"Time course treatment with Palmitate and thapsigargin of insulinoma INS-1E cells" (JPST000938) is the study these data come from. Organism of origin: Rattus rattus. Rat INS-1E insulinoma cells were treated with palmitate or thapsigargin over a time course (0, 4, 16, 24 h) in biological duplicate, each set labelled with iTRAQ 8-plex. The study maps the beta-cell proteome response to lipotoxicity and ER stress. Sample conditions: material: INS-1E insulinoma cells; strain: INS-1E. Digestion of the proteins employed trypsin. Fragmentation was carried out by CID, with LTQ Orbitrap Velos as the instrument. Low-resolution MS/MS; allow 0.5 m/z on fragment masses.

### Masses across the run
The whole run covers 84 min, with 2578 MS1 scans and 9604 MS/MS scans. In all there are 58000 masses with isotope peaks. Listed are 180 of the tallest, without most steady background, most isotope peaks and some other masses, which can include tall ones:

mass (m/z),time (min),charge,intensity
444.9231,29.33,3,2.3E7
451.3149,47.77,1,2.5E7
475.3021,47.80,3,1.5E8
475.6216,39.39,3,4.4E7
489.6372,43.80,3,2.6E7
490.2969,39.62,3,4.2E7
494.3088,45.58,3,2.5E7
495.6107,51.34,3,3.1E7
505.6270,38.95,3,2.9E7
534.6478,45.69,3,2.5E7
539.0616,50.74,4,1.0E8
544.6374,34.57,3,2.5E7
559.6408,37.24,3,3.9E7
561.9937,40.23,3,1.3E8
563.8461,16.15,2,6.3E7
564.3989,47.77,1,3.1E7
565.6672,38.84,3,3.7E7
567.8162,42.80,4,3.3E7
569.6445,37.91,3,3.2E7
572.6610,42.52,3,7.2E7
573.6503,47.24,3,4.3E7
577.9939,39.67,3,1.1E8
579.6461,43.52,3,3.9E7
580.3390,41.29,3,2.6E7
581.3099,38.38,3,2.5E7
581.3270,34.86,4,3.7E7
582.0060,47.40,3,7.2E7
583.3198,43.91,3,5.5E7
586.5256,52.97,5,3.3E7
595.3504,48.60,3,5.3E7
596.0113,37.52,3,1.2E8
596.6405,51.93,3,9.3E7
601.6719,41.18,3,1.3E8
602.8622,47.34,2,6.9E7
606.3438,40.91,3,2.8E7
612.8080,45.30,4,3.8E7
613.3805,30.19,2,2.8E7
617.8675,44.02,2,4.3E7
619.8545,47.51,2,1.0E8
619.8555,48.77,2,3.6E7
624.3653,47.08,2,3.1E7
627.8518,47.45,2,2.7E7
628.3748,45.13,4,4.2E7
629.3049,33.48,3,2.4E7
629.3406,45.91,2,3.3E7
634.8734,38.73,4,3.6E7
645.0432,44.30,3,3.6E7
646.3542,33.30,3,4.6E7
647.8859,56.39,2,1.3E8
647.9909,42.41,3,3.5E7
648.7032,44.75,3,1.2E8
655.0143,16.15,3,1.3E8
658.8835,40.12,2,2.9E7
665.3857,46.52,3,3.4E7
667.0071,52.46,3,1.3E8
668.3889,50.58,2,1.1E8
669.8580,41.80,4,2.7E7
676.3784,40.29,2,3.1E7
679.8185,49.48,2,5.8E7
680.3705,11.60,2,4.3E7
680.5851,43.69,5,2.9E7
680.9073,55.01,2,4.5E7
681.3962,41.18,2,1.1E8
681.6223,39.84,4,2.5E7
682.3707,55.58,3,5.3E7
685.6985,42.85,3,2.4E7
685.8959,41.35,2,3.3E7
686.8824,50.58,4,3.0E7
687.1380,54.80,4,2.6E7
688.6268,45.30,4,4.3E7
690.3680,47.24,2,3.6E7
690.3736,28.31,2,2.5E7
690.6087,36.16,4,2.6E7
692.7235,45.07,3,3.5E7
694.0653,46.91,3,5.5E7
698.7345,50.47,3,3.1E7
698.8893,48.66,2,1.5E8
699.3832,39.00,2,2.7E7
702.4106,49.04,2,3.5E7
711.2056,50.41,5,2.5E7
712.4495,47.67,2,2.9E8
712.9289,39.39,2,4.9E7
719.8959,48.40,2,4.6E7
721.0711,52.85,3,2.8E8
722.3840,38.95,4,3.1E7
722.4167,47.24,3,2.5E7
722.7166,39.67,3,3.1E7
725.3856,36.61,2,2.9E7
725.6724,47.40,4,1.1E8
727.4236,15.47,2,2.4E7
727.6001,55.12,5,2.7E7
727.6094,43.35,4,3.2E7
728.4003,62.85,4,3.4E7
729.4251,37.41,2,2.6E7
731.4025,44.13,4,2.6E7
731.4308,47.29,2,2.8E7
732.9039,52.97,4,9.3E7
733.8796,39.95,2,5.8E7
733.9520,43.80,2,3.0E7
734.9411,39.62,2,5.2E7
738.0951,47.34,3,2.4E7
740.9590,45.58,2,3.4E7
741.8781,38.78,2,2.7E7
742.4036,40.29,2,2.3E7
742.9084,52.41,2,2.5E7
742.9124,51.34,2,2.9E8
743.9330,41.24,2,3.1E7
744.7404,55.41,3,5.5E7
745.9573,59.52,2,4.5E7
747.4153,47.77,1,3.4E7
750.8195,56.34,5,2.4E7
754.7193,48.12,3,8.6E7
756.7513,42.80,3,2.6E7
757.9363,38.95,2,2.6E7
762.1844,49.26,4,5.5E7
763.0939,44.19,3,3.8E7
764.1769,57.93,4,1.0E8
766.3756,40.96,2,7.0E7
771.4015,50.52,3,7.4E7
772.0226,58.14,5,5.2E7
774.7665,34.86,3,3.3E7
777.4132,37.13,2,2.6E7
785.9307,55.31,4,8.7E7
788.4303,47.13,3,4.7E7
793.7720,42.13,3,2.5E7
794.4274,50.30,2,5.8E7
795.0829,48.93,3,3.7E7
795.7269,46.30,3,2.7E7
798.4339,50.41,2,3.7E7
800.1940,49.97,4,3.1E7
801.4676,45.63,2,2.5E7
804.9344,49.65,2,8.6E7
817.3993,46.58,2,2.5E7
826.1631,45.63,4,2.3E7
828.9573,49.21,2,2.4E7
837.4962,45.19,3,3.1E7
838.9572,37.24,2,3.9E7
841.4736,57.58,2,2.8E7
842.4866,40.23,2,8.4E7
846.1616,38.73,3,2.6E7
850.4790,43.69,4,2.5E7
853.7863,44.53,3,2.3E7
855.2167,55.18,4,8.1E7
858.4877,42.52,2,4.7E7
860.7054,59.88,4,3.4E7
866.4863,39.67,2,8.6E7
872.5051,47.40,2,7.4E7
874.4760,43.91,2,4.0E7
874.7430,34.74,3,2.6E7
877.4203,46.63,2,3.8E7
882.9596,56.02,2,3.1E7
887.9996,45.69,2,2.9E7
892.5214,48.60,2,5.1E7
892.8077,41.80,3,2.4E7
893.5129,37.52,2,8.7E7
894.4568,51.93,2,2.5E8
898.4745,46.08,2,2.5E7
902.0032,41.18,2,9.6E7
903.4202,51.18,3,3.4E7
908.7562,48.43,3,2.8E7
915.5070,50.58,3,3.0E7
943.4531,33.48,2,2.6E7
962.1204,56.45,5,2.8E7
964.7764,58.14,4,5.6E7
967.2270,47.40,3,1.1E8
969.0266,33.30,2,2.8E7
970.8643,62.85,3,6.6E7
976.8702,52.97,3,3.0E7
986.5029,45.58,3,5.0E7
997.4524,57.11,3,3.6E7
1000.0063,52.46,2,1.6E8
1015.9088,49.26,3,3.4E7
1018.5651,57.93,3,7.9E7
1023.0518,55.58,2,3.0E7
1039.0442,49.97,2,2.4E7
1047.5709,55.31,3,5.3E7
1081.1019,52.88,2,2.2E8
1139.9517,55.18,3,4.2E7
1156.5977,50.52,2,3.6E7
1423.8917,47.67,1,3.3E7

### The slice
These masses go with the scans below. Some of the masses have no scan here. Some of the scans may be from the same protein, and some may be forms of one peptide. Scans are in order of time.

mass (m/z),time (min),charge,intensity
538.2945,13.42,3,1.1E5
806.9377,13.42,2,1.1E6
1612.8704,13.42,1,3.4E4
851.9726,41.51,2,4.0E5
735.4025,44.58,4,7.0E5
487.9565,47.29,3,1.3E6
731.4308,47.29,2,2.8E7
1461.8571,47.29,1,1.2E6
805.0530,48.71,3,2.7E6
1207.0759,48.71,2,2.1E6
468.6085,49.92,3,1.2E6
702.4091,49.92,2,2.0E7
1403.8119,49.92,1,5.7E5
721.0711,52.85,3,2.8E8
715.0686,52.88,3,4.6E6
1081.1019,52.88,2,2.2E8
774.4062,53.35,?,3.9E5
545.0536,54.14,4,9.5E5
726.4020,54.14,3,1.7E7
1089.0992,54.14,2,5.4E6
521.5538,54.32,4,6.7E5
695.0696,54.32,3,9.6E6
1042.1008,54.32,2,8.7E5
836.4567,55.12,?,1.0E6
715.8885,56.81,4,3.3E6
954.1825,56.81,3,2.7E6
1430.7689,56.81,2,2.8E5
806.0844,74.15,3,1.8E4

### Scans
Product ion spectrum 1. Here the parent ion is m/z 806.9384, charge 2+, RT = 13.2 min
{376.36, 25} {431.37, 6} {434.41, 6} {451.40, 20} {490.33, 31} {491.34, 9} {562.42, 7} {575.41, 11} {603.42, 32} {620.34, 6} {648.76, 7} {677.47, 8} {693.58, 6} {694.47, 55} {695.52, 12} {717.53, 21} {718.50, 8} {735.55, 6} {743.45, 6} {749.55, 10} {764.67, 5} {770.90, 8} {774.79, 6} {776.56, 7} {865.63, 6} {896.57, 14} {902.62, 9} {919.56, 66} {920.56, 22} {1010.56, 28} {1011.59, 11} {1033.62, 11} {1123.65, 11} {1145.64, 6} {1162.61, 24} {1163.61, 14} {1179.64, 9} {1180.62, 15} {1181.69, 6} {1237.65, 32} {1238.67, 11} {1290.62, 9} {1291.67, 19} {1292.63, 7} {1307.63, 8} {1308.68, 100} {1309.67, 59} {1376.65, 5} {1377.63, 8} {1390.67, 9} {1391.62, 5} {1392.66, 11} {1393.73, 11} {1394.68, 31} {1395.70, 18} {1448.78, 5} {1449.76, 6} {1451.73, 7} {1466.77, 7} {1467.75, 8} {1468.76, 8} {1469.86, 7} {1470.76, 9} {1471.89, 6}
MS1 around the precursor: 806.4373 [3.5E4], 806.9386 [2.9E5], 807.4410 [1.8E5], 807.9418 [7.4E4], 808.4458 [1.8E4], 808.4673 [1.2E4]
Annotation: 451.40 -> y1; 694.47 -> y3; 896.57 -> y5; 1010.56 -> y6; 1123.65 -> y7; 1237.65 -> y8; 376.36 -> b1; 490.33 -> b2; 603.42 -> b3; 717.53 -> b4; 919.56 -> b6; 1033.62 -> b7; 1162.61 -> b8; 434.41 -> y1-17; 677.47 -> y3-17; 902.62 -> b6-17; 1145.64 -> b8-17; 575.41 -> a3; 776.56 -> a5; 491.34 -> b2 13C; 695.52 -> y3 13C; 718.50 -> b4 13C; 920.56 -> b6 13C; 1011.59 -> y6 13C; 1163.61 -> b8 13C; 1238.67 -> y8 13C
Top candidate: [iTRAQ8plex]-ANINSDNEK[iTRAQ8plex] (confident)
Protein: ATP-dependent DNA/RNA helicase DHX36 (Dhx36, D4A2Z8, Rattus norvegicus)

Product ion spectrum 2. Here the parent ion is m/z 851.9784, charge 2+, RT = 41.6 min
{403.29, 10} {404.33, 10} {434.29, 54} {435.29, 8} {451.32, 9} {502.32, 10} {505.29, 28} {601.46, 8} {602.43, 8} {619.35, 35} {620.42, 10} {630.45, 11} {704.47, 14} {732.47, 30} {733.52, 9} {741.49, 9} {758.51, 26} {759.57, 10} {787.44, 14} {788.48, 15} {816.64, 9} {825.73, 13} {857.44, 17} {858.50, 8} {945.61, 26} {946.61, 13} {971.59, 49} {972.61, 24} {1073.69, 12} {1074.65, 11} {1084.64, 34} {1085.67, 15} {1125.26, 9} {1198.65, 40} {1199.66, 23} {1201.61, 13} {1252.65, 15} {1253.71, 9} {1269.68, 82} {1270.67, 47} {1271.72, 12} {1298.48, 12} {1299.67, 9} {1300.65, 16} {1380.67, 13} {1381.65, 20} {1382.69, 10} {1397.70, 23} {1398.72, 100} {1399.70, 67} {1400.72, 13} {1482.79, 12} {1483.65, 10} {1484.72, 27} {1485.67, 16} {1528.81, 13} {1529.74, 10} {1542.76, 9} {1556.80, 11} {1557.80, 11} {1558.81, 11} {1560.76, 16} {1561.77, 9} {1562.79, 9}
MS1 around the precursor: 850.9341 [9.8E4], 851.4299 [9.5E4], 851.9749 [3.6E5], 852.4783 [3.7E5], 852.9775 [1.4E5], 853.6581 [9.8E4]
Annotation: 403.29 -> y3; 502.32 -> y4; 630.45 -> y5; 758.51 -> y6; 857.44 -> y7; 971.59 -> y8; 1084.64 -> y9; 1198.65 -> y10; 1269.68 -> y11; 434.29 -> b1; 505.29 -> b2; 619.35 -> b3; 732.47 -> b4; 945.61 -> b6; 1073.69 -> b7; 1201.61 -> b8; 1300.65 -> b9; 1528.81 -> b11; 1252.65 -> y11-17; 704.47 -> a4; 435.29 -> b1 13C; 620.42 -> b3 13C; 733.52 -> b4 13C; 759.57 -> y6 13C; 858.50 -> y7 13C; 946.61 -> b6 13C; 972.61 -> y8 13C; 1085.67 -> y9 13C; 1199.66 -> y10 13C; 1253.71 -> y11-17 13C; 1270.67 -> y11 13C; 1529.74 -> b11 13C
Top candidate: [iTRAQ8plex]-EANLNVQQVVER (fairly confident)
Protein: Centrosomal protein 290 (Cep290, A0A0G2K929, Rattus norvegicus)

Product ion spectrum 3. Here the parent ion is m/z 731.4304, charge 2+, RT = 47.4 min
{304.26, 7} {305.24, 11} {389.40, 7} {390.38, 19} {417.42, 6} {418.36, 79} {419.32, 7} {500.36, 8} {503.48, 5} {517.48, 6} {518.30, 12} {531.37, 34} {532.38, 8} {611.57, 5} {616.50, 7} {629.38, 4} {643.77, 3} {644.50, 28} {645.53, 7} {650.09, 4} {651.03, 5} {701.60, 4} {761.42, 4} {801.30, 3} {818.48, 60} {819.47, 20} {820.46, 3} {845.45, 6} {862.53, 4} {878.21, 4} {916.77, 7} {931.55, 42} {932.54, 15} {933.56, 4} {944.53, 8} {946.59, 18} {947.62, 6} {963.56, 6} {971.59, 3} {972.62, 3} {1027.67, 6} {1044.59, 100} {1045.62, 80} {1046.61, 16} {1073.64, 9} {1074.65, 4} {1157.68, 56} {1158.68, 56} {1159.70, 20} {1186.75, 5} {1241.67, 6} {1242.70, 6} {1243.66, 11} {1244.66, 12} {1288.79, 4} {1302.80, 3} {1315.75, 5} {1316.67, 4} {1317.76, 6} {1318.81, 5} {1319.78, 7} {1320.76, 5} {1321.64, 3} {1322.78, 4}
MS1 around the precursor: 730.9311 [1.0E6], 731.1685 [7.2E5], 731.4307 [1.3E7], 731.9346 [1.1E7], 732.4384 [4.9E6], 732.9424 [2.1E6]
Annotation: 389.40 -> y3; 518.30 -> y4; 761.42 -> y6; 818.48 -> y7; 931.55 -> y8; 1044.59 -> y9; 418.36 -> b1; 531.37 -> b2; 644.50 -> b3; 701.60 -> b4; 944.53 -> b6; 1073.64 -> b7; 1186.75 -> b8; 500.36 -> y4-18; 629.38 -> y5-18; 390.38 -> a1; 503.48 -> a2; 616.50 -> a3; 1158.68 -> a8; 419.32 -> b1 13C; 532.38 -> b2 13C; 645.53 -> b3 13C; 819.47 -> y7 13C; 932.54 -> y8 13C; 1045.62 -> y9 13C; 1074.65 -> b7 13C
Top candidate: [iTRAQ8plex]-ILIGNEELTR (confident)
Protein: THO complex subunit 1 (Thoc1, A0ABK0LAE4, Rattus norvegicus)

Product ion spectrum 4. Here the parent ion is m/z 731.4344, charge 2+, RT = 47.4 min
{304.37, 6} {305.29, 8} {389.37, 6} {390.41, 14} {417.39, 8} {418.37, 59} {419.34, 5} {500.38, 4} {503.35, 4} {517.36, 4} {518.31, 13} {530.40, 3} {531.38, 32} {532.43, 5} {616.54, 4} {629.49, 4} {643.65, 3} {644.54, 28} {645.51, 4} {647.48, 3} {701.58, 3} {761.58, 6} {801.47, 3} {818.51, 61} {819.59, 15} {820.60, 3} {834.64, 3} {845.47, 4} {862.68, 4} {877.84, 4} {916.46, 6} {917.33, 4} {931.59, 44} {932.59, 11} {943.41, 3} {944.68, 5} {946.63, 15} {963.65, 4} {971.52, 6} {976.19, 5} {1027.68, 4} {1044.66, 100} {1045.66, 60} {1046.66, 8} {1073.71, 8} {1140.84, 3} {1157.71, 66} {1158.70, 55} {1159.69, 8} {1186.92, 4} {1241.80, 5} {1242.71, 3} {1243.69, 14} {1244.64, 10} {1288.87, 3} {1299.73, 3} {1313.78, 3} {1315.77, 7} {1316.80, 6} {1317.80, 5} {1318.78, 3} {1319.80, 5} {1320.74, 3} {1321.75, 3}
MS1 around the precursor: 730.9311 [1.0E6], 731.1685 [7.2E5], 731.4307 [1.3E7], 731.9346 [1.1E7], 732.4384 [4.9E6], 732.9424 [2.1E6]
Same precursor as scan 3 and at about the same time. Recurring here: that scan's b7, b8, y3, y4, y6, y7, y8 and y9.
Annotation: 389.37 -> y3; 518.31 -> y4; 647.48 -> y5; 761.58 -> y6; 818.51 -> y7; 931.59 -> y8; 1044.66 -> y9; 418.37 -> b1; 531.38 -> b2; 644.54 -> b3; 701.58 -> b4; 944.68 -> b6; 1073.71 -> b7; 1186.92 -> b8; 500.38 -> y4-18; 629.49 -> y5-18; 801.47 -> y7-17; 1027.68 -> y9-17; 390.41 -> a1; 616.54 -> a3; 419.34 -> b1 13C; 532.43 -> b2 13C; 645.51 -> b3 13C; 819.59 -> y7 13C; 932.59 -> y8 13C; 1045.66 -> y9 13C
Top candidate: [iTRAQ8plex]-ILIGNEELTR (confident)
Protein: THO complex subunit 1 (Thoc1, A0ABK0LAE4, Rattus norvegicus)

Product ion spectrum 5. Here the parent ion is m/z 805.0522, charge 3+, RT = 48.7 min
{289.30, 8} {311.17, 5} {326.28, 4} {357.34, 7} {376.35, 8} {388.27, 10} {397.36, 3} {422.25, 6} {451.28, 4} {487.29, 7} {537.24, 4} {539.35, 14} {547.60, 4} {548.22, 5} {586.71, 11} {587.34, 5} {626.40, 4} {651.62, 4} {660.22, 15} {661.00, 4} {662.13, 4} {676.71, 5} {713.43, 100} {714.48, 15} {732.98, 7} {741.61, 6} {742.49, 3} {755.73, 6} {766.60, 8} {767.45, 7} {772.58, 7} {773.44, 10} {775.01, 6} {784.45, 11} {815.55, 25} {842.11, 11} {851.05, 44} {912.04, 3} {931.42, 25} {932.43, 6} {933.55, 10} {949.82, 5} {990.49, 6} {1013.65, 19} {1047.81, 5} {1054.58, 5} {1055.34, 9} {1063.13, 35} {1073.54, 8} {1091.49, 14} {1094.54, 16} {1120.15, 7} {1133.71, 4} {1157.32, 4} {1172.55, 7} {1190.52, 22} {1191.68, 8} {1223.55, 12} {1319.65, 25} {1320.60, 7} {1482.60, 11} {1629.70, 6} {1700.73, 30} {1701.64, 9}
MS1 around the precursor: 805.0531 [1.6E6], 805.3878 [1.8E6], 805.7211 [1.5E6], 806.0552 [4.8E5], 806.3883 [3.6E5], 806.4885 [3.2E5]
Annotation: 289.30 -> y2; 388.27 -> y3; 487.29 -> y4; 713.43 -> y6; 357.34 -> y6^2; 784.45 -> y7; 931.42 -> y8; 1094.54 -> y9; 1223.55 -> y10; 376.35 -> b1; 539.35 -> b2; 626.40 -> b3; 773.44 -> b4; 933.55 -> b5; 990.49 -> b6; 1091.49 -> b7; 1190.52 -> b8; 1319.65 -> b9; 660.22 -> b9^2; 1482.60 -> b10; 1629.70 -> b11; 815.55 -> b11^2; 1700.73 -> b12; 851.05 -> b12^2; 1013.65 -> b15^2; 1063.13 -> b16^2; 1120.15 -> b17^2; 1073.54 -> b7-18; 1172.55 -> b8-18; 842.11 -> b12-18^2; 714.48 -> y6 13C; 932.43 -> y8 13C; 1191.68 -> b8 13C; 1320.60 -> b9 13C; 1701.64 -> b12 13C
Top candidate: [iTRAQ8plex]-AYSFC[Carbamidomethyl]GTVEYM[Oxidation]APEVVNR (confident)
Protein: Ribosomal protein S6 kinase (Rps6ka3, A0A8I6AR08, Rattus norvegicus)

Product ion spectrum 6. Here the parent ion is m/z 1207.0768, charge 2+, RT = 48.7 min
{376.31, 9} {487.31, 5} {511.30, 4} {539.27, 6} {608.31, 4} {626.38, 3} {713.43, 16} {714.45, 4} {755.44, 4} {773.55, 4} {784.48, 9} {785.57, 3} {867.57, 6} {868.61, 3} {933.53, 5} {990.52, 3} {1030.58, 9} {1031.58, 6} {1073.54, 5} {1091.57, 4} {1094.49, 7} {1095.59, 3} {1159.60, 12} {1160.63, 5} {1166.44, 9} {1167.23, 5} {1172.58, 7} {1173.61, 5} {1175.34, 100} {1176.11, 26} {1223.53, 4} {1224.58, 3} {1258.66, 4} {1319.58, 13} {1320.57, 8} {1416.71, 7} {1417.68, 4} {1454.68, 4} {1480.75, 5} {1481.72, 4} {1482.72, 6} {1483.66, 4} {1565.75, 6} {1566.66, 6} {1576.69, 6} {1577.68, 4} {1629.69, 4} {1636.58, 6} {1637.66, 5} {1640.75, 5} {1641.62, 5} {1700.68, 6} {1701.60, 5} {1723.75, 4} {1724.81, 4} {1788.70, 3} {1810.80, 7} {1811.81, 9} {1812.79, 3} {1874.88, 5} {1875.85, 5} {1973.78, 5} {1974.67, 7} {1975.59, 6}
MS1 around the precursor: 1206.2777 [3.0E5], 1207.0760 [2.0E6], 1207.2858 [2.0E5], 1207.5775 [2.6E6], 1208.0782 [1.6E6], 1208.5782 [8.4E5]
Same neutral mass as scan 5, in a different charge state and at about the same time. Shared peaks include scan 5's b10, b11, b12, y4, y6, y7, y9 and y10.
Annotation: 487.31 -> y4; 713.43 -> y6; 784.48 -> y7; 1094.49 -> y9; 1223.53 -> y10; 1480.75 -> y13; 1640.75 -> y14; 1874.88 -> y16; 376.31 -> b1; 539.27 -> b2; 626.38 -> b3; 773.55 -> b4; 933.53 -> b5; 990.52 -> b6; 1091.57 -> b7; 1319.58 -> b9; 1482.72 -> b10; 1629.69 -> b11; 1700.68 -> b12; 608.31 -> b3-18; 755.44 -> b4-18; 1073.54 -> b7-18; 1172.58 -> b8-18; 511.30 -> a2; 1454.68 -> a10; 714.45 -> y6 13C; 785.57 -> y7 13C; 1095.59 -> y9 13C; 1173.61 -> b8-18 13C; 1224.58 -> y10 13C; 1320.57 -> b9 13C; 1481.72 -> y13 13C; 1483.66 -> b10 13C; 1641.62 -> y14 13C; 1701.60 -> b12 13C; 1875.85 -> y16 13C
Top candidate: [iTRAQ8plex]-AYSFC[Carbamidomethyl]GTVEYM[Oxidation]APEVVNR (confident)
Protein: Ribosomal protein S6 kinase (Rps6ka3, A0A8I6AR08, Rattus norvegicus)

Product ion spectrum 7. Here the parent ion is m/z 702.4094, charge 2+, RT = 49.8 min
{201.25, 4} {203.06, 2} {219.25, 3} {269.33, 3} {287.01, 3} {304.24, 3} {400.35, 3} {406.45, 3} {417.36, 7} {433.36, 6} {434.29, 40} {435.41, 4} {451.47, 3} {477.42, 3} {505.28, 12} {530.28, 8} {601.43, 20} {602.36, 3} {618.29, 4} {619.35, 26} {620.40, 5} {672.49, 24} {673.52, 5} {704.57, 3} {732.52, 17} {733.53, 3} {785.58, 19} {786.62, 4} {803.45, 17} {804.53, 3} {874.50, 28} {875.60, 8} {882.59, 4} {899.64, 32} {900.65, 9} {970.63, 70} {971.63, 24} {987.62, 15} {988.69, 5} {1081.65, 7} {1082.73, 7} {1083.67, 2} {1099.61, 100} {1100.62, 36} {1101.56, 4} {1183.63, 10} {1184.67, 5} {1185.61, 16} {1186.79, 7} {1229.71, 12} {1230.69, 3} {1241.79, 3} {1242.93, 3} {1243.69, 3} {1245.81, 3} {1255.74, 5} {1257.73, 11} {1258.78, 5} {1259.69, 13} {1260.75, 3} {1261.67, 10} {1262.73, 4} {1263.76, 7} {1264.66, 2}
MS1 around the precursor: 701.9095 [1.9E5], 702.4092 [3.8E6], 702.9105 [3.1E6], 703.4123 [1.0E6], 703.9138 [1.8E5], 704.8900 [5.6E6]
Annotation: 304.24 -> y2; 417.36 -> y3; 530.28 -> y4; 601.43 -> y5; 672.49 -> y6; 785.58 -> y7; 899.64 -> y8; 970.63 -> y9; 434.29 -> b1; 505.28 -> b2; 619.35 -> b3; 732.52 -> b4; 803.45 -> b5; 874.50 -> b6; 987.62 -> b7; 1229.71 -> b9; 882.59 -> y8-17; 1082.73 -> b8-18; 477.42 -> a2; 704.57 -> a4; 435.41 -> b1 13C; 620.40 -> b3 13C; 673.52 -> y6 13C; 733.53 -> b4 13C; 786.62 -> y7 13C; 804.53 -> b5 13C; 875.60 -> b6 13C; 900.65 -> y8 13C; 971.63 -> y9 13C; 988.69 -> b7 13C; 1230.69 -> b9 13C
Top candidate: [iTRAQ8plex]-EANLAAIIER (confident)
Protein: Stathmin-2 (Stmn2, P21818, Rattus norvegicus)

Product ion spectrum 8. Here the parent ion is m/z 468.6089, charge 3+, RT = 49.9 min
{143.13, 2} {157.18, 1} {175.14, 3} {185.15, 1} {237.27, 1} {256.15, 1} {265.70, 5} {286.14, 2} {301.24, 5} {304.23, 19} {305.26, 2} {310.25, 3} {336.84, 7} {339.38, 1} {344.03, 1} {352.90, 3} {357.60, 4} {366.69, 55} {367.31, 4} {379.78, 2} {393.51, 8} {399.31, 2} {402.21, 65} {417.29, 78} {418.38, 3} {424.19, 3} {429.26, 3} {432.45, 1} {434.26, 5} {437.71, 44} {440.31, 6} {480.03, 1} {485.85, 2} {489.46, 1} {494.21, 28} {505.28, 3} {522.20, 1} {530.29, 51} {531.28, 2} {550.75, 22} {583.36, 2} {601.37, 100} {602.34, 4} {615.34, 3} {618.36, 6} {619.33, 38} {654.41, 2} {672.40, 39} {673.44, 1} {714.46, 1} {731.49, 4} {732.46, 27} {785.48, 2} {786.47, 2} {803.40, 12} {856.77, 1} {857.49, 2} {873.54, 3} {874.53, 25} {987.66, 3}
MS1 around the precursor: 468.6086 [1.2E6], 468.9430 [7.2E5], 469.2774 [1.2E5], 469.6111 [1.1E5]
The same neutral mass as scan 7, in a different charge state and at about the same time. The peaks in common include scan 7's b5, b6, b7, y2, y3, y4, y5 and y6.
Annotation: 175.14 -> y1; 304.23 -> y2; 417.29 -> y3; 530.29 -> y4; 265.70 -> y4^2; 601.37 -> y5; 301.24 -> y5^2; 672.40 -> y6; 336.84 -> y6^2; 434.26 -> b1; 505.28 -> b2; 619.33 -> b3; 732.46 -> b4; 366.69 -> b4^2; 803.40 -> b5; 402.21 -> b5^2; 874.53 -> b6; 437.71 -> b6^2; 987.66 -> b7; 494.21 -> b7^2; 550.75 -> b8^2; 615.34 -> b9^2; 399.31 -> y3-18; 654.41 -> y6-18; 857.49 -> b6-17; 418.38 -> y3 13C; 531.28 -> y4 13C; 673.44 -> y6 13C
Top candidate: [iTRAQ8plex]-EANLAAIIER (confident)
Protein: Stathmin-2 (Stmn2, P21818, Rattus norvegicus)

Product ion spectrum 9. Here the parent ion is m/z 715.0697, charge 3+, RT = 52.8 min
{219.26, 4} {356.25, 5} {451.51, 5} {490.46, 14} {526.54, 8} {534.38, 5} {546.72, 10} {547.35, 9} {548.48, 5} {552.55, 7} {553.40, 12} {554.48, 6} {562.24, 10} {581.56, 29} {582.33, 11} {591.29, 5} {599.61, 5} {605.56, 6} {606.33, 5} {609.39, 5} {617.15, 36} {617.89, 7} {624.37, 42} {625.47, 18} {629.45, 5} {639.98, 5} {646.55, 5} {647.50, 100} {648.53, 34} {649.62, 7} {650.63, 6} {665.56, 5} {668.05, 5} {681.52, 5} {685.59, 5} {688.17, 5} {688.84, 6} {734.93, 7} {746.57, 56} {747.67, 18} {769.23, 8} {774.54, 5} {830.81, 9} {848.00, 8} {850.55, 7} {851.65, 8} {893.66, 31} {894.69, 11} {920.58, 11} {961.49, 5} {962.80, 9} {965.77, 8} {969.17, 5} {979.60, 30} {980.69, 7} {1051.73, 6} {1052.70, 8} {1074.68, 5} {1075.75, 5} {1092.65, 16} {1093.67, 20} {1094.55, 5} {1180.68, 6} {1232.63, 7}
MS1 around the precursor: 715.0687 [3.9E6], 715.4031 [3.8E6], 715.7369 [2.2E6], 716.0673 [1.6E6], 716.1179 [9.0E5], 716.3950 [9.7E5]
Annotation: nothing assigned
Top candidate: no peptide assigned

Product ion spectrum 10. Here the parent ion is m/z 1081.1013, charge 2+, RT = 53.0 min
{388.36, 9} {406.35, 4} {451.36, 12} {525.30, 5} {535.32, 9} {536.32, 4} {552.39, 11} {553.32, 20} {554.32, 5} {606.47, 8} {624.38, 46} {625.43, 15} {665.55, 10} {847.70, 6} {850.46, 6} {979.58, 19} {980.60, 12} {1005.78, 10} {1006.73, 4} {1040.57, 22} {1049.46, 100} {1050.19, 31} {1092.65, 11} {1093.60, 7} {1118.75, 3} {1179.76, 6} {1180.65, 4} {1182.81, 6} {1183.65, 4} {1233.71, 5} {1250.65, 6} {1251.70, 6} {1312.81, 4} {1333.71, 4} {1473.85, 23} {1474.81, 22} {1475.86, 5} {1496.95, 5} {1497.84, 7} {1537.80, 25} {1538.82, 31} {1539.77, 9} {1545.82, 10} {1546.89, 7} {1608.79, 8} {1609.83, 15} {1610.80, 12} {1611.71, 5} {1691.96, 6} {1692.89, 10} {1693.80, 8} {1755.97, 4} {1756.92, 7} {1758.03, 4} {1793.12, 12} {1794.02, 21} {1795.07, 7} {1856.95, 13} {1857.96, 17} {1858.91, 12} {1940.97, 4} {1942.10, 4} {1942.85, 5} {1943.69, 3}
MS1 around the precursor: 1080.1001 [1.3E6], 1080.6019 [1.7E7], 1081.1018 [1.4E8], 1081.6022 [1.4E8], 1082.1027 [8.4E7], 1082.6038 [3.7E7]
Annotation: 451.36 -> y1; 552.39 -> y2; 665.55 -> y3; 1182.81 -> y8; 1537.80 -> y11; 1608.79 -> y12; 1755.97 -> y13; 406.35 -> b1; 553.32 -> b2; 624.38 -> b3; 850.46 -> b5; 979.58 -> b6; 1092.65 -> b7; 1179.76 -> b8; 1250.65 -> b9; 1496.95 -> b11; 1609.83 -> b12; 606.47 -> b3-18; 1692.89 -> b13-18; 525.30 -> a2; 535.32 -> b2-18 or y2-17; 554.32 -> b2 13C; 625.43 -> b3 13C; 980.60 -> b6 13C; 1093.60 -> b7 13C; 1180.65 -> b8 13C; 1183.65 -> y8 13C; 1610.80 -> b12 13C; 1693.80 -> b13-18 13C
Top candidate: [iTRAQ8plex]-TFAPEEISAM[Oxidation]VLTK[iTRAQ8plex] (confident)
Protein: Endoplasmic reticulum chaperone BiP (Hspa5, P06761, Rattus norvegicus)

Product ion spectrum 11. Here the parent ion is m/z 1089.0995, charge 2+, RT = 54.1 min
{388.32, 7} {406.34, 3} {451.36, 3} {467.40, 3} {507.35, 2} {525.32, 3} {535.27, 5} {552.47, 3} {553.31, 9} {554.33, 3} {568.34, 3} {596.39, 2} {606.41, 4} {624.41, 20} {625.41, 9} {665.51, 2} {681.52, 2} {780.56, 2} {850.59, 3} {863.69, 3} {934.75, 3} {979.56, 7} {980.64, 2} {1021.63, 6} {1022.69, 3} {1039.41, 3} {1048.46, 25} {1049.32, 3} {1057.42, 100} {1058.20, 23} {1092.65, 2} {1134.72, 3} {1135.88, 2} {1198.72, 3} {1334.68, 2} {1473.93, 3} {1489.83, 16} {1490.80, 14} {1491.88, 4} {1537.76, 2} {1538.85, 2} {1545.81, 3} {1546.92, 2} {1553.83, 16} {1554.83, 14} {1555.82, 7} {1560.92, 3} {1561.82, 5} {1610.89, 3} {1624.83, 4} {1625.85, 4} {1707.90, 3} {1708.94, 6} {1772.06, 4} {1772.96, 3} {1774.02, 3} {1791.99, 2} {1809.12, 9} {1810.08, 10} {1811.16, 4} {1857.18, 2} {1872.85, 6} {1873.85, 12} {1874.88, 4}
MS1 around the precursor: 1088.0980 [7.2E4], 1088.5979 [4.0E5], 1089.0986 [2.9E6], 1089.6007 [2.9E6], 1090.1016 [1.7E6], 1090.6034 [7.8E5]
Compared with scan 10, this peptide measures about 16.00 Da heavier. The peaks in common include scan 10's b2, b3, b5, b6, b7, y1, y2 and y3. Shifted by that mass: that scan's b12 to 1625.85, y8 to 1198.72, y11 to 1553.83, y12 to 1624.83, y13 to 1772.06.
Annotation: 451.36 -> y1; 552.47 -> y2; 665.51 -> y3; 1198.72 -> y8; 1553.83 -> y11; 1624.83 -> y12; 1772.06 -> y13; 406.34 -> b1; 553.31 -> b2; 624.41 -> b3; 850.59 -> b5; 979.56 -> b6; 1092.65 -> b7; 1625.85 -> b12; 606.41 -> b3-18; 1708.94 -> b13-18; 525.32 -> a2; 596.39 -> a3; 554.33 -> b2 13C; 625.41 -> b3 13C; 1554.83 -> y11 13C; 1772.96 -> y13 13C
Top candidate: [iTRAQ8plex]-TFAPEEISAM[Dioxidation]VLTK[iTRAQ8plex] (fairly confident)
Protein: Endoplasmic reticulum chaperone BiP (Hspa5, P06761, Rattus norvegicus)

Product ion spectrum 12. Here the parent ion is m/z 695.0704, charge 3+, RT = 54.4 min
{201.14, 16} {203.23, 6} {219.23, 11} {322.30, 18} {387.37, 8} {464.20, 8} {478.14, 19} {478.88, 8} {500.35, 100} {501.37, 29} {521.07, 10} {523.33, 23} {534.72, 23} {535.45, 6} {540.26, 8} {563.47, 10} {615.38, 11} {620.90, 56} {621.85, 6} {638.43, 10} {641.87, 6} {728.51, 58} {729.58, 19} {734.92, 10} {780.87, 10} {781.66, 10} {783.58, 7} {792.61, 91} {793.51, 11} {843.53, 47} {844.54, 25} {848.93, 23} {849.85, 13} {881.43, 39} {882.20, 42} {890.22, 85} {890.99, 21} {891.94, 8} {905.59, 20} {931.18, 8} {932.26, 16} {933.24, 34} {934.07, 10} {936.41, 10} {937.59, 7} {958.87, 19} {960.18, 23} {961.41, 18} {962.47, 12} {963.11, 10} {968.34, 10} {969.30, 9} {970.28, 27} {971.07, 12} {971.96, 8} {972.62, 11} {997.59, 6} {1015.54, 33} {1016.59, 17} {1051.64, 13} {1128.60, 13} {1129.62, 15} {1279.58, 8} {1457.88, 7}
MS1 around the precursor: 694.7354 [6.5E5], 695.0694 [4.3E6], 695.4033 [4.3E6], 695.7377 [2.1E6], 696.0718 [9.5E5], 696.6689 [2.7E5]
Annotation: 387.37 -> y3; 500.35 -> y4; 615.38 -> y5; 728.51 -> y6; 843.53 -> y7; 1015.54 -> y9; 1128.60 -> y10; 780.87 -> y11^2; 521.07 -> y11^3; 523.33 -> b1; 563.47 -> b4^2; 620.90 -> b5^2; 734.92 -> b7^2; 792.61 -> b8^2; 848.93 -> b9^2; 905.59 -> b10^2; 997.59 -> y9-18; 1051.64 -> b3-17; 783.58 -> b8-18^2; 501.37 -> y4 13C; 729.58 -> y6 13C; 844.54 -> y7 13C; 1016.59 -> y9 13C
Top candidate: [iTRAQ8plex]-W[Dioxidation]K[iTRAQ8plex]LGDDIDLIVR (fairly confident)
Protein: Eukaryotic translation initiation factor 3 subunit D (Eif3d, Q6AYK8, Rattus norvegicus)

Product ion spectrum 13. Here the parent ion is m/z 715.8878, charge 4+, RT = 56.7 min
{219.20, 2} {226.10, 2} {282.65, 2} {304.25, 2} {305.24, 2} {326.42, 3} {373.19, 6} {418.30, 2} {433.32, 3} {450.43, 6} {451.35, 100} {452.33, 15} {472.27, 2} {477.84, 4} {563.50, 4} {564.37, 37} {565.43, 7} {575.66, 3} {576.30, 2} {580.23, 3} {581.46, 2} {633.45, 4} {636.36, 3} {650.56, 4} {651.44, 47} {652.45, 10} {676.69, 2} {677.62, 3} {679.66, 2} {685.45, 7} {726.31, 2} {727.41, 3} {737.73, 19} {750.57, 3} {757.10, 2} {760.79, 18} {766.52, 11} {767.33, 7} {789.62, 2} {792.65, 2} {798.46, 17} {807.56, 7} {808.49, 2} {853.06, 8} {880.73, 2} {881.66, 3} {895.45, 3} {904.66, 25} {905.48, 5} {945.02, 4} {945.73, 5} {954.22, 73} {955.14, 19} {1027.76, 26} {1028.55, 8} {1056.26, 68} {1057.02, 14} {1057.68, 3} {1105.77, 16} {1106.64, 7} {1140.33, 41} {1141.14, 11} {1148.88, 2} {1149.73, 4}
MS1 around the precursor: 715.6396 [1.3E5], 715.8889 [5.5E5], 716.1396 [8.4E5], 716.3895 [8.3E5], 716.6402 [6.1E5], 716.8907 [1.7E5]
Annotation: 451.35 -> y1; 564.37 -> y2; 651.44 -> y3; 326.42 -> y3^2; 750.57 -> y4; 807.56 -> y5; 477.84 -> y6^2; 418.30 -> b1; 904.66 -> b13^2; 954.22 -> b14^2; 1027.76 -> b15^2; 1056.26 -> b16^2; 1105.77 -> b17^2; 433.32 -> y1-18; 633.45 -> y3-18; 895.45 -> b13-18^2; 945.02 -> b14-18^2; 1140.33 -> b18-18^2; 452.33 -> y1 13C; 565.43 -> y2 13C; 652.45 -> y3 13C; 808.49 -> y5 13C
Top candidate: [iTRAQ8plex]-LGLSDM[Oxidation]NVYDHELVFGVSLK[iTRAQ8plex] (fairly confident)
Protein: Bleomycin hydrolase (Blmh, P70645, Rattus norvegicus)

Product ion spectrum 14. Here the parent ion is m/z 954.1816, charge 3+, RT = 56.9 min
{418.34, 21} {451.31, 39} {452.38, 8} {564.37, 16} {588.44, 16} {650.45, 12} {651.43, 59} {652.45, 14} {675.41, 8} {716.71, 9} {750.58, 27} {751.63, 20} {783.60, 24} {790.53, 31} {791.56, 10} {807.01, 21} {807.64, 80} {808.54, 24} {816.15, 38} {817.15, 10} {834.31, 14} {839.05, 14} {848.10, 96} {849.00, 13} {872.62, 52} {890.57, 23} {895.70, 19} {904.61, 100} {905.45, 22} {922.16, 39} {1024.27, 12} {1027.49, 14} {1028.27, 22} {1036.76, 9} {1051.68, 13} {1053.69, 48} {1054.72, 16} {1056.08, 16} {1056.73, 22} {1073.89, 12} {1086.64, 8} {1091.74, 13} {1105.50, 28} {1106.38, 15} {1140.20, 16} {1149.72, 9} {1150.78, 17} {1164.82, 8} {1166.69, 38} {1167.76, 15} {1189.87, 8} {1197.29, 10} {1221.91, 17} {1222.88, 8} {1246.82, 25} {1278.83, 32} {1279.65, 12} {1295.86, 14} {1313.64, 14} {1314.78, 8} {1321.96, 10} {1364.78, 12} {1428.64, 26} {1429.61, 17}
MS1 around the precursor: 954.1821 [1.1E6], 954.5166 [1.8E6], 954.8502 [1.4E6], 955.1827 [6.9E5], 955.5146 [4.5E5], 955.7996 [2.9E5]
Same neutral mass as scan 13, at another charge and at about the same time. The peaks in common include scan 13's b15^2, b16^2, b17^2, y1, y2, y3, y4 and y5.
Annotation: 451.31 -> y1; 564.37 -> y2; 651.43 -> y3; 750.58 -> y4; 807.64 -> y5; 1053.69 -> y7; 1166.69 -> y8; 1295.86 -> y9; 418.34 -> b1; 588.44 -> b3; 675.41 -> b4; 790.53 -> b5; 1051.68 -> b7; 1150.78 -> b8; 1313.64 -> b9; 1428.64 -> b10; 783.60 -> b11^2; 848.10 -> b12^2; 904.61 -> b13^2; 1027.49 -> b15^2; 1056.08 -> b16^2; 1105.50 -> b17^2; 1278.83 -> y9-17; 839.05 -> b12-18^2; 895.70 -> b13-18^2; 1140.20 -> b18-18^2; 452.38 -> y1 13C; 652.45 -> y3 13C; 791.56 -> b5 13C; 808.54 -> y5 13C; 1054.72 -> y7 13C; 1167.76 -> y8 13C; 1279.65 -> y9-17 13C; 1314.78 -> b9 13C; 1429.61 -> b10 13C
Top candidate: [iTRAQ8plex]-LGLSDM[Oxidation]NVYDHELVFGVSLK[iTRAQ8plex] (confident)
Protein: Bleomycin hydrolase (Blmh, P70645, Rattus norvegicus)

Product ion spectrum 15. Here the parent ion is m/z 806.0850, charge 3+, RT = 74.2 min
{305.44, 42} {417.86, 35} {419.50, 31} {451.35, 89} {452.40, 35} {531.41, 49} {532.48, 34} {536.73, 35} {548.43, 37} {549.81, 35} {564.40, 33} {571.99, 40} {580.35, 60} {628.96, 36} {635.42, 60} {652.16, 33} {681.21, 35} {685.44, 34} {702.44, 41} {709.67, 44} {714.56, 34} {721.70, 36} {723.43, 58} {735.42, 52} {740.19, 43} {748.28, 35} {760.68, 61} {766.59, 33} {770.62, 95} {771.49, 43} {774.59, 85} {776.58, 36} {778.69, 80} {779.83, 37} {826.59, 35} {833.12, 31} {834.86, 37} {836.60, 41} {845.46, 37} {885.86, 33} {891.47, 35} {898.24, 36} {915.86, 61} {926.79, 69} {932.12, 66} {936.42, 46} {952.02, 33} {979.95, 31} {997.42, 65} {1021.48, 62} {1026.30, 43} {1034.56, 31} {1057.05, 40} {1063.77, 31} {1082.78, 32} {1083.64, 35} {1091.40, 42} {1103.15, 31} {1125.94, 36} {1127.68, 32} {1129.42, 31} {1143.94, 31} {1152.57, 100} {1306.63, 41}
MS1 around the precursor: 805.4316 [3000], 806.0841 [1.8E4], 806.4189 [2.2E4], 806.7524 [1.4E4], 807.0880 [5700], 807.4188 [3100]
Annotation: nothing assigned
Top candidate: no confident match

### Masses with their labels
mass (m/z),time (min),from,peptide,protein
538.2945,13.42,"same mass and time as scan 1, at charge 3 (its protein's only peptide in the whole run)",[iTRAQ8plex]-ANINSDNEK[iTRAQ8plex],Dhx36 (rests on one peptide)
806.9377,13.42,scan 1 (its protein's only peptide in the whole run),[iTRAQ8plex]-ANINSDNEK[iTRAQ8plex],Dhx36 (rests on one peptide)
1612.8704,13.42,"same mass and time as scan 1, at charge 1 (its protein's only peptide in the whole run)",[iTRAQ8plex]-ANINSDNEK[iTRAQ8plex],Dhx36 (rests on one peptide)
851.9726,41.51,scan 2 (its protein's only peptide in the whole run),[iTRAQ8plex]-EANLNVQQVVER,Cep290 (rests on one peptide)
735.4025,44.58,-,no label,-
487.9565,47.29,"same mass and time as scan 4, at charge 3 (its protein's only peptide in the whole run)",[iTRAQ8plex]-ILIGNEELTR,Thoc1 (rests on one peptide)
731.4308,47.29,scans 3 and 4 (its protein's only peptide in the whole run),[iTRAQ8plex]-ILIGNEELTR,Thoc1 (rests on one peptide)
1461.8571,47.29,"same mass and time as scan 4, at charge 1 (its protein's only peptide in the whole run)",[iTRAQ8plex]-ILIGNEELTR,Thoc1 (rests on one peptide)
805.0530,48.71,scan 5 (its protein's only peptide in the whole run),[iTRAQ8plex]-AYSFC[Carbamidomethyl]GTVEYM[Oxidation]APEVVNR,Rps6ka3 (rests on one peptide)
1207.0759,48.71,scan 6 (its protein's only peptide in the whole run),[iTRAQ8plex]-AYSFC[Carbamidomethyl]GTVEYM[Oxidation]APEVVNR,Rps6ka3 (rests on one peptide)
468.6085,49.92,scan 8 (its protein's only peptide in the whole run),[iTRAQ8plex]-EANLAAIIER,Stmn2 (rests on one peptide)
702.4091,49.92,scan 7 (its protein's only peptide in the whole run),[iTRAQ8plex]-EANLAAIIER,Stmn2 (rests on one peptide)
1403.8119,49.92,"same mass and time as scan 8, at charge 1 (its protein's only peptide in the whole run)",[iTRAQ8plex]-EANLAAIIER,Stmn2 (rests on one peptide)
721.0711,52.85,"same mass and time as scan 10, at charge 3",[iTRAQ8plex]-TFAPEEISAM[Oxidation]VLTK[iTRAQ8plex],Hspa5
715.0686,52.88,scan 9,no label,-
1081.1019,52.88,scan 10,[iTRAQ8plex]-TFAPEEISAM[Oxidation]VLTK[iTRAQ8plex],Hspa5
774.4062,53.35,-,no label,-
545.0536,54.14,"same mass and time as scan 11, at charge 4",[iTRAQ8plex]-TFAPEEISAM[Dioxidation]VLTK[iTRAQ8plex],Hspa5
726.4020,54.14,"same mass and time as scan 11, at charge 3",[iTRAQ8plex]-TFAPEEISAM[Dioxidation]VLTK[iTRAQ8plex],Hspa5
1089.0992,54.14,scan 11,[iTRAQ8plex]-TFAPEEISAM[Dioxidation]VLTK[iTRAQ8plex],Hspa5
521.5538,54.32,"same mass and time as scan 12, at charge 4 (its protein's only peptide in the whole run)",[iTRAQ8plex]-W[Dioxidation]K[iTRAQ8plex]LGDDIDLIVR,Eif3d (rests on one peptide)
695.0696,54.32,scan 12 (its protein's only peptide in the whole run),[iTRAQ8plex]-W[Dioxidation]K[iTRAQ8plex]LGDDIDLIVR,Eif3d (rests on one peptide)
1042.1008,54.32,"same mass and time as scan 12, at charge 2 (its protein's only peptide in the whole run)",[iTRAQ8plex]-W[Dioxidation]K[iTRAQ8plex]LGDDIDLIVR,Eif3d (rests on one peptide)
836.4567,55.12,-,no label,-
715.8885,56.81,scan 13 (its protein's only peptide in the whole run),[iTRAQ8plex]-LGLSDM[Oxidation]NVYDHELVFGVSLK[iTRAQ8plex],Blmh (rests on one peptide)
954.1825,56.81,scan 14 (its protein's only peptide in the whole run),[iTRAQ8plex]-LGLSDM[Oxidation]NVYDHELVFGVSLK[iTRAQ8plex],Blmh (rests on one peptide)
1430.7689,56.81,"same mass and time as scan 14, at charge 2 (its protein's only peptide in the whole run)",[iTRAQ8plex]-LGLSDM[Oxidation]NVYDHELVFGVSLK[iTRAQ8plex],Blmh (rests on one peptide)
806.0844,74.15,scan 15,no label,-